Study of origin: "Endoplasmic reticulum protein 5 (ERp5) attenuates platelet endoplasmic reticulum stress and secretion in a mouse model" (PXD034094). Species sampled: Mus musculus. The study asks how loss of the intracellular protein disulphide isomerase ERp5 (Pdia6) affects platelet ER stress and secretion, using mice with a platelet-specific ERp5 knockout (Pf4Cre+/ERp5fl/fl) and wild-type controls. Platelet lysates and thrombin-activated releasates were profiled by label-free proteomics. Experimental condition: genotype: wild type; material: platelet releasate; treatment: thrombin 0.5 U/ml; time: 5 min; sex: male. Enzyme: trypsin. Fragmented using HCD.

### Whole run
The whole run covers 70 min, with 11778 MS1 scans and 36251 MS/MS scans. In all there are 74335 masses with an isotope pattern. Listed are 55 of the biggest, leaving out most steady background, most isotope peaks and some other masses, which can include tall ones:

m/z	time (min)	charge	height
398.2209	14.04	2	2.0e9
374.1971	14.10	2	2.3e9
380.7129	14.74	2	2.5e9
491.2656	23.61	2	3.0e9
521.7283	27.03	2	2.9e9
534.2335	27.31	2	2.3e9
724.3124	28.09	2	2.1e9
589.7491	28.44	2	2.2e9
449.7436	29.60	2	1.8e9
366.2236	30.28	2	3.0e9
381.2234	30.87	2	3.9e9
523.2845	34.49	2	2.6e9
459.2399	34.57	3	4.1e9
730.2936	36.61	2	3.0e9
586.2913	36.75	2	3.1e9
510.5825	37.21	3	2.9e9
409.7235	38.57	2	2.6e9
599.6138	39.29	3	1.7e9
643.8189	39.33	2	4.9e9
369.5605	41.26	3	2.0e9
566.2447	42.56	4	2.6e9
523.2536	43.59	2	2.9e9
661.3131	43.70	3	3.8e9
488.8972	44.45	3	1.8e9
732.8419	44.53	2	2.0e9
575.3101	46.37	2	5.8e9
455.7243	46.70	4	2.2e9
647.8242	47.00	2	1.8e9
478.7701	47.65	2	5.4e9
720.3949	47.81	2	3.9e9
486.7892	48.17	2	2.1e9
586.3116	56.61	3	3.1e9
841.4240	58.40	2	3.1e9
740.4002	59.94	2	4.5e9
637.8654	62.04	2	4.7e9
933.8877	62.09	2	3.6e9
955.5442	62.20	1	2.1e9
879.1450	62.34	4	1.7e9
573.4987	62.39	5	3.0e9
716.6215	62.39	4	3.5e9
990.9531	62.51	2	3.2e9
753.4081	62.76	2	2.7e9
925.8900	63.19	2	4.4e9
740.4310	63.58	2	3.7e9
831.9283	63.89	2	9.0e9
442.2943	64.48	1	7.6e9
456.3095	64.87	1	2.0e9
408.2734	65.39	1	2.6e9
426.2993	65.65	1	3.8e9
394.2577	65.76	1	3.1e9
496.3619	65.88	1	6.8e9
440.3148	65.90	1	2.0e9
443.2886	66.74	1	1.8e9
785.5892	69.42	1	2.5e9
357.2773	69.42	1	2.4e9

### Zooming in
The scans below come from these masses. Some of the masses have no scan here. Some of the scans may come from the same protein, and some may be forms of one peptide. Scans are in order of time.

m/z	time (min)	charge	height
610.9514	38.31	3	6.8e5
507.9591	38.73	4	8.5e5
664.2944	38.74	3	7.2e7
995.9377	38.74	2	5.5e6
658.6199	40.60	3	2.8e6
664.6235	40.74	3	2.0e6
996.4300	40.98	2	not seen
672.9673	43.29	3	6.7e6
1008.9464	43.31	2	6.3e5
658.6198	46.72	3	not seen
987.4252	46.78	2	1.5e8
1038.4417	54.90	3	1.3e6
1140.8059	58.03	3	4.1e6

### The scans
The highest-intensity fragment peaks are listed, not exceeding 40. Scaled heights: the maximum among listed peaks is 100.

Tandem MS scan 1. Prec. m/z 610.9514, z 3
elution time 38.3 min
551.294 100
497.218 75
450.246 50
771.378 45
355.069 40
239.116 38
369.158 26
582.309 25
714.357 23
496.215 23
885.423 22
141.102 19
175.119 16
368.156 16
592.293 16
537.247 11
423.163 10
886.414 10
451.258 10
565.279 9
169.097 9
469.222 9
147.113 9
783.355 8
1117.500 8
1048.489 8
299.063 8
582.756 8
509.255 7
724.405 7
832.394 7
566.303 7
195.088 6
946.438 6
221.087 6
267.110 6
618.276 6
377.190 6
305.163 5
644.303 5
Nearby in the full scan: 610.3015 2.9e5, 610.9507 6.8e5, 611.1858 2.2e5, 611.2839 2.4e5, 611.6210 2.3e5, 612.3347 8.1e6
Peak identities:
175.119 y1
450.246 y4
551.294 y5
714.357 y6
771.378 y7
885.423 y8
1048.489 y9
169.097 b2
783.355 b7
946.438 b8
1117.500 b10
305.163 y2-NH3
377.190 y7-H2O++
141.102 a2
Possible sequences:
1. APNNKEEYNGYTGAFR 99%

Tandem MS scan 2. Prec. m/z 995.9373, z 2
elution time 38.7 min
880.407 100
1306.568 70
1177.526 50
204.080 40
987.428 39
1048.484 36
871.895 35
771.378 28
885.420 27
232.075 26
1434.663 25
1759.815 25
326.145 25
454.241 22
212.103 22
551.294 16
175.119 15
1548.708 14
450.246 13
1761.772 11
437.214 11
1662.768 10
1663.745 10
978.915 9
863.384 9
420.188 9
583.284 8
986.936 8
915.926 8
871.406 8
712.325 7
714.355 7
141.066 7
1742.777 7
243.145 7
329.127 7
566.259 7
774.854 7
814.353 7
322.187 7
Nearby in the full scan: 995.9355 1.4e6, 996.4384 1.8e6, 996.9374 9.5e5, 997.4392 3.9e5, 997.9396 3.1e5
Against scan 1, this peptide measures about 160.03 Da heavier. The peaks in common include scan 1's y1, y4, y5, y6, y7, y8 and y9. Moved by the same mass: that scan's b2 to 329.127 (b3 here).
Peak identities:
175.119 y1
322.187 y2
450.246 y4
551.294 y5
714.355 y6
771.378 y7
885.420 y8
1048.484 y9
1177.526 y10
1306.568 y11
1434.663 y12
1548.708 y13
774.854 y13++
1759.815 y15
880.407 y15++
915.926 y16++
232.075 b2
329.127 b3
814.353 b7
1742.777 y15-NH3
871.406 y15-H2O++
871.895 y15-NH3++
204.080 a2
986.936 precursor-H2O++
987.428 precursor-NH3++
212.103 internal PN
243.145 internal NK
326.145 internal PNN
454.241 internal PNNK
583.284 internal PNNKE
712.325 internal PNNKEE
Possible sequences:
1. C[Carbamidomethyl]APNNKEEYNGYTGAFR 99%

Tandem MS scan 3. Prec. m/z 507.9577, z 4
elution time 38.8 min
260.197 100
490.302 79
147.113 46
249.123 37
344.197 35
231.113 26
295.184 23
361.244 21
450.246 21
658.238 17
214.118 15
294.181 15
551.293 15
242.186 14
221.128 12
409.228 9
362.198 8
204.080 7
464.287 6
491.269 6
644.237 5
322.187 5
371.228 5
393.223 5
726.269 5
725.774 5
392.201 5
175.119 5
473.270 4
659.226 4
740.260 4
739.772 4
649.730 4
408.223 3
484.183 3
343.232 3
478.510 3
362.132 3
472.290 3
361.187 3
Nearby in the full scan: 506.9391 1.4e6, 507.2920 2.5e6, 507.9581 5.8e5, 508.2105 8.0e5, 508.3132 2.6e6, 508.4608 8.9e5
Peak identities:
175.119 y1
322.187 y2
393.223 y3
450.246 y4
551.293 y5
658.238 b11++
739.772 b12++
649.730 b11-NH3++
204.080 a2
Possible sequences:
1. C[Carbamidomethyl]APNNKEEYNGYTGAFR, carrying a calcium ion in place of two protons (+37.947 Da) at an undetermined site 40%

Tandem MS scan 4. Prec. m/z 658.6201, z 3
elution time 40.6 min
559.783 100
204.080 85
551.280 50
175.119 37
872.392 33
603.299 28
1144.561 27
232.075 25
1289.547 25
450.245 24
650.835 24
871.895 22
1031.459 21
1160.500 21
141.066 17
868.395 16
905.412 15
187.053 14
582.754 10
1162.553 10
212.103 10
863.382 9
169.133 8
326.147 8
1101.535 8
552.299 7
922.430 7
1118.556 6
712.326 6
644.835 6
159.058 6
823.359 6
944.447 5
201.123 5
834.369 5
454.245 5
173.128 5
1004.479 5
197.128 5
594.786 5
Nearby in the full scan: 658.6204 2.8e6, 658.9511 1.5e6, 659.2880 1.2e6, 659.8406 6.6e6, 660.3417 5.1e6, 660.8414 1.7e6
Compared with scan 2, this peptide measures about 17.02 Da lighter. The peaks in common include scan 2's b2, y1 and y4. Shifted by that mass, divided by the ion's charge: scan 2's y8 to 868.395, y9 to 1031.459, y10 to 1160.500, y11 to 1289.547, y15++ to 871.895.
Peak identities:
175.119 y1
450.245 y4
868.395 y8
1031.459 y9
1160.500 y10
1289.547 y11
823.359 y14++
871.895 y15++
232.075 b2
863.382 y15-NH3++
204.080 a2
326.147 internal PNN
712.326 internal PNNKEE
872.392 y15++ 13C
Possible sequences:
1. C[Carbamidomethyl]APNNKEEYN[Ammonia-loss]GYTGAFR 70%

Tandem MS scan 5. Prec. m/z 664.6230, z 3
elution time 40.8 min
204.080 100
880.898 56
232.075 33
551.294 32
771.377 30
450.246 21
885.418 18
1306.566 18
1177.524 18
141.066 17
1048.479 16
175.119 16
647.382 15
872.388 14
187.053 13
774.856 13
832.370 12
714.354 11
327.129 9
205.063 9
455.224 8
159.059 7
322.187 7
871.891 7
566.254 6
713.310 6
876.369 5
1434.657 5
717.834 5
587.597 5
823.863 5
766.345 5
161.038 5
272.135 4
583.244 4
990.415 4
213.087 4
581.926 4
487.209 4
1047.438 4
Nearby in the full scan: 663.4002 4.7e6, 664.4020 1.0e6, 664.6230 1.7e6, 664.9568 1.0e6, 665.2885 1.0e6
Compared with scan 2, this peptide measures about 0.99 Da heavier. Recurring here: that scan's y6, y7, y8, y9, y10, y11, y12 and y13++. Moved by the same mass, divided by the ion's charge: scan 2's y15++ to 880.898.
Peak identities:
175.119 y1
322.187 y2
450.246 y4
551.294 y5
714.354 y6
771.377 y7
885.418 y8
1048.479 y9
1177.524 y10
1306.566 y11
1434.657 y12
717.834 y12++
774.856 y13++
832.370 y14++
880.898 y15++
587.597 y15+++
232.075 b2
766.345 y13-NH3++
823.863 y14-NH3++
871.891 y15-H2O++
872.388 y15-NH3++
204.080 a2
213.087 internal PN[Deamidated]
327.129 internal PN[Deamidated]N
455.224 internal PN[Deamidated]NK
713.310 internal PN[Deamidated]NKEE
Possible sequences:
1. C[Carbamidomethyl]APN[Deamidated]NKEEYNGYTGAFR 95%

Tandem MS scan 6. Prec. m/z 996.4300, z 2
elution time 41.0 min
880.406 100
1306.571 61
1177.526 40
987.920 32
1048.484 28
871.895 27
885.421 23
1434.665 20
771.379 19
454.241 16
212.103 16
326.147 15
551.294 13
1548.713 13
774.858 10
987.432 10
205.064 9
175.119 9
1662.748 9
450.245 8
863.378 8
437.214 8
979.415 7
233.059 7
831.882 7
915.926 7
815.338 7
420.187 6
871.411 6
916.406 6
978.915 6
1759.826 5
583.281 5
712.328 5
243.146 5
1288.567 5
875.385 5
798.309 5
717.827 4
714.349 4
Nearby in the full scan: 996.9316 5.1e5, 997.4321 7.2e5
The same neutral mass and time as scan 5, whose y7, y8, y9, y10, y11, y12, y12++ and y13++ are here too. So this is probably the same peptide, although on its own this scan gives no match.
Peak identities: none
Possible sequences: unknown

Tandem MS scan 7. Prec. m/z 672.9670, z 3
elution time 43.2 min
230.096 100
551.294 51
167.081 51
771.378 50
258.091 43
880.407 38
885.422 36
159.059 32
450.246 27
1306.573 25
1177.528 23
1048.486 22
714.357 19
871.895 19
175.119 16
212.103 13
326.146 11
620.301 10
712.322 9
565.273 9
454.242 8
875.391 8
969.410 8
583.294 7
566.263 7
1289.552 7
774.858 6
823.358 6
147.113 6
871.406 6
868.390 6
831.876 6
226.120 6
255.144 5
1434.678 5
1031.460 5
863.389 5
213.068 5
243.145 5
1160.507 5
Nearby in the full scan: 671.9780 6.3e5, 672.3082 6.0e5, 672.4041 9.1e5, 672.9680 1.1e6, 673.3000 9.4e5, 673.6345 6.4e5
Against scan 2, this peptide measures about 26.02 Da heavier. The peaks in common include that scan's y7, y8, y9, y10, y11, y12, y13++ and y15++. Moved by the same mass: scan 2's b2 to 258.091.
Peak identities:
175.119 y1
450.246 y4
551.294 y5
714.357 y6
771.378 y7
885.422 y8
1048.486 y9
1177.528 y10
1306.573 y11
1434.678 y12
774.858 y13++
831.876 y14++
880.407 y15++
258.091 b2
969.410 b8
868.390 y8-NH3
1031.460 y9-NH3
1160.507 y10-NH3
1289.552 y11-NH3
871.406 y15-H2O++
871.895 y15-NH3++
159.059 a1
230.096 a2
212.103 internal PN
243.145 internal NK
326.146 internal PNN
454.242 internal PNNK
712.322 internal PNNKEE
Possible sequences:
1. [Delta:H(2)C(2)]-C[Carbamidomethyl]APNNKEEYNGYTGAFR 90%

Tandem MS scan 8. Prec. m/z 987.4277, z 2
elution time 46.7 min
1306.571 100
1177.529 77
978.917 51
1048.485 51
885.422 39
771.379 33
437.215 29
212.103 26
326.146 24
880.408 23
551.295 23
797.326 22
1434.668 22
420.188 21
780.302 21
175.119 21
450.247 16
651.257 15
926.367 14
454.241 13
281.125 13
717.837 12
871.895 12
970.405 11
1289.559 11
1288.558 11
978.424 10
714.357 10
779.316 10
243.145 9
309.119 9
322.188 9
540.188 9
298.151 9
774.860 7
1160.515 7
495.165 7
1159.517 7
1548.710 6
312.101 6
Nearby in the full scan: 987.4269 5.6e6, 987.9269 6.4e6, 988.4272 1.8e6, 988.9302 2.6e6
Compared with scan 2, this peptide measures about 17.02 Da lighter. Shared peaks include scan 2's y8, y9, y10, y11, y12, y13, y13++ and y15++. Moved by the same mass: scan 2's b3 to 312.101, b7 to 797.326.
Peak identities:
175.119 y1
322.188 y2
450.247 y4
551.295 y5
714.357 y6
771.379 y7
885.422 y8
1048.485 y9
1177.529 y10
1306.571 y11
1434.668 y12
717.837 y12++
1548.710 y13
774.860 y13++
880.408 y15++
312.101 b3
540.188 b5
797.326 b7
926.367 b8
1159.517 y10-H2O
1288.558 y11-H2O
871.895 y15-NH3++
651.257 b6-NH3
779.316 b7-H2O
780.302 b7-NH3
978.424 precursor-H2O++
978.917 precursor-NH3++
212.103 internal PN
243.145 internal NK
326.146 internal PNN
454.241 internal PNNK
1160.515 y10-H2O 13C
1289.559 y11-H2O 13C
Possible sequences:
1. C[Pyro-carbamidomethyl]APNNKEEYNGYTGAFR 75%

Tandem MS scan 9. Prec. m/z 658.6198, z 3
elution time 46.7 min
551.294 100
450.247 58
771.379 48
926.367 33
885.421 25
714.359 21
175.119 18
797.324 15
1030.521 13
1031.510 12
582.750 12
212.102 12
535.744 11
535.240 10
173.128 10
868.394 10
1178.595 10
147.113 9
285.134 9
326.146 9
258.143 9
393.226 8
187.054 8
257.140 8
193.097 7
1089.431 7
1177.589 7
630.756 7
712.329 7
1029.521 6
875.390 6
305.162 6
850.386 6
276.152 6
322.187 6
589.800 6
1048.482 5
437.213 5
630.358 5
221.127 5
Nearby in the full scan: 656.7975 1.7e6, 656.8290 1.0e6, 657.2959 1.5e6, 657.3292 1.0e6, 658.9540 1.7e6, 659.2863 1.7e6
Compared with scan 2, this peptide measures about 17.02 Da lighter. The peaks in common include scan 2's y1, y2, y4, y5, y6, y7, y8 and y9. Moved by the same mass: that scan's b7 to 797.324.
Peak identities:
175.119 y1
322.187 y2
393.226 y3
450.247 y4
551.294 y5
276.152 y5++
714.359 y6
771.379 y7
885.421 y8
1048.482 y9
797.324 b7
926.367 b8
1089.431 b9
630.756 b11++
305.162 y2-NH3
868.394 y8-NH3
187.054 a2
212.102 internal PN
258.143 internal KE
326.146 internal PNN
712.329 internal PNNKEE
Possible sequences:
1. C[Pyro-carbamidomethyl]APNNKEEYNGYTGAFR 65%

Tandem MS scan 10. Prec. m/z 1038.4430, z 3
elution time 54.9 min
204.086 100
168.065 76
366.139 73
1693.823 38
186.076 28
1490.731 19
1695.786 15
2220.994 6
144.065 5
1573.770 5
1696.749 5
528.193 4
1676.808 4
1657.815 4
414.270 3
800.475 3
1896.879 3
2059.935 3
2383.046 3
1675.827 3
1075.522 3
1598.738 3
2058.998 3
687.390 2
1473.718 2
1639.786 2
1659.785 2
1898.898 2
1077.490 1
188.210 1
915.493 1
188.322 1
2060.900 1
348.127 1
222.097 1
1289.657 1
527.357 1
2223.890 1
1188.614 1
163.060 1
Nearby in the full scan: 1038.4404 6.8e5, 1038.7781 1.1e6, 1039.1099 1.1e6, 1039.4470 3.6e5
Peak identities:
414.270 y4
527.357 y5
687.390 y6
800.475 y7
915.493 y8
1075.522 y9
1188.614 y10
1289.657 y11
1077.490 b9
144.065 HexNAc fragment
168.065 HexNAc-2H2O
186.076 HexNAc-H2O
204.086 HexNAc
366.139 HexHexNAc
528.193 Hex2HexNAc
1490.731 Y0
1693.823 Y1
1896.879 Y2
2220.994 Y4
2383.046 Y5
Possible sequences:
1. N[Glycan:HexNAc4Hex5]STLC[Carbamidomethyl]DLC[Carbamidomethyl]IGPLK 90%

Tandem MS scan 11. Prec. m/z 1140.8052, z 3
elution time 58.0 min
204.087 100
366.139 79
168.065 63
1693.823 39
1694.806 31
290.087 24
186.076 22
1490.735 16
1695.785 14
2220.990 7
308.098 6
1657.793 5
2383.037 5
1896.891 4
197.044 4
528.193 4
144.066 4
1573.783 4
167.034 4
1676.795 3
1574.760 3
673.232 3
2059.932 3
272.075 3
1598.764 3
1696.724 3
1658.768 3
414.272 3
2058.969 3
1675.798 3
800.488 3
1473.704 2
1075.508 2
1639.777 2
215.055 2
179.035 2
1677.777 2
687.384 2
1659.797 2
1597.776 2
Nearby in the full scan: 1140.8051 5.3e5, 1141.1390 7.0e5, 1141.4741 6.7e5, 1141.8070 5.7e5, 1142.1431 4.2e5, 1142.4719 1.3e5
Peak identities:
414.272 y4
687.384 y6
1075.508 y9
144.066 HexNAc fragment
168.065 HexNAc-2H2O
186.076 HexNAc-H2O
204.087 HexNAc
290.087 NeuGc-H2O
308.098 NeuGc
366.139 HexHexNAc
528.193 Hex2HexNAc
1490.735 Y0
1693.823 Y1
1896.891 Y2
2058.969 Y3
2220.990 Y4
2383.037 Y5
Possible sequences:
1. N[Glycan:HexNAc4Hex5NeuGc1]STLC[Carbamidomethyl]DLC[Carbamidomethyl]IGPLK 90%

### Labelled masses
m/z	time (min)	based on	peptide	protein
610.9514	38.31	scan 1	APNNKEEYNGYTGAFR	Tf
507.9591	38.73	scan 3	C[Carbamidomethyl]APNNKEEYNGYTGAFR and a calcium ion in place of two protons (+37.947 Da), position not fixed by the fragments (only a guess)	Tf, if the peptide is right
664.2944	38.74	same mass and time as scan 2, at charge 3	C[Carbamidomethyl]APNNKEEYNGYTGAFR	Tf
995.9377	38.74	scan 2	C[Carbamidomethyl]APNNKEEYNGYTGAFR	Tf
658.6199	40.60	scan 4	C[Carbamidomethyl]APNNKEEYN[Ammonia-loss]GYTGAFR (uncertain)	Tf, if the peptide is right
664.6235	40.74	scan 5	C[Carbamidomethyl]APN[Deamidated]NKEEYNGYTGAFR	Tf
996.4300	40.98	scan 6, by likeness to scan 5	C[Carbamidomethyl]APN[Deamidated]NKEEYNGYTGAFR	Tf
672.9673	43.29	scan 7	[Delta:H(2)C(2)]-C[Carbamidomethyl]APNNKEEYNGYTGAFR	Tf
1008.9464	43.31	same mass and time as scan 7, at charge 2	[Delta:H(2)C(2)]-C[Carbamidomethyl]APNNKEEYNGYTGAFR	Tf
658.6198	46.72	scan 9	C[Pyro-carbamidomethyl]APNNKEEYNGYTGAFR (uncertain)	Tf, if the peptide is right
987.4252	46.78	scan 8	C[Pyro-carbamidomethyl]APNNKEEYNGYTGAFR (uncertain)	Tf, if the peptide is right
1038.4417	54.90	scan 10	N[Glycan:HexNAc4Hex5]STLC[Carbamidomethyl]DLC[Carbamidomethyl]IGPLK	Tf
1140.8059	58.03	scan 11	N[Glycan:HexNAc4Hex5NeuGc1]STLC[Carbamidomethyl]DLC[Carbamidomethyl]IGPLK	Tf

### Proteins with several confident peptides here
- Scans 1, 2, 5, 7, 10 and 11: 3 peptides of Serotransferrin (Tf, Q921I1). These scans cover residues 513-542 of its 697 residues. Scans 3, 4, 8 and 9 may belong here too.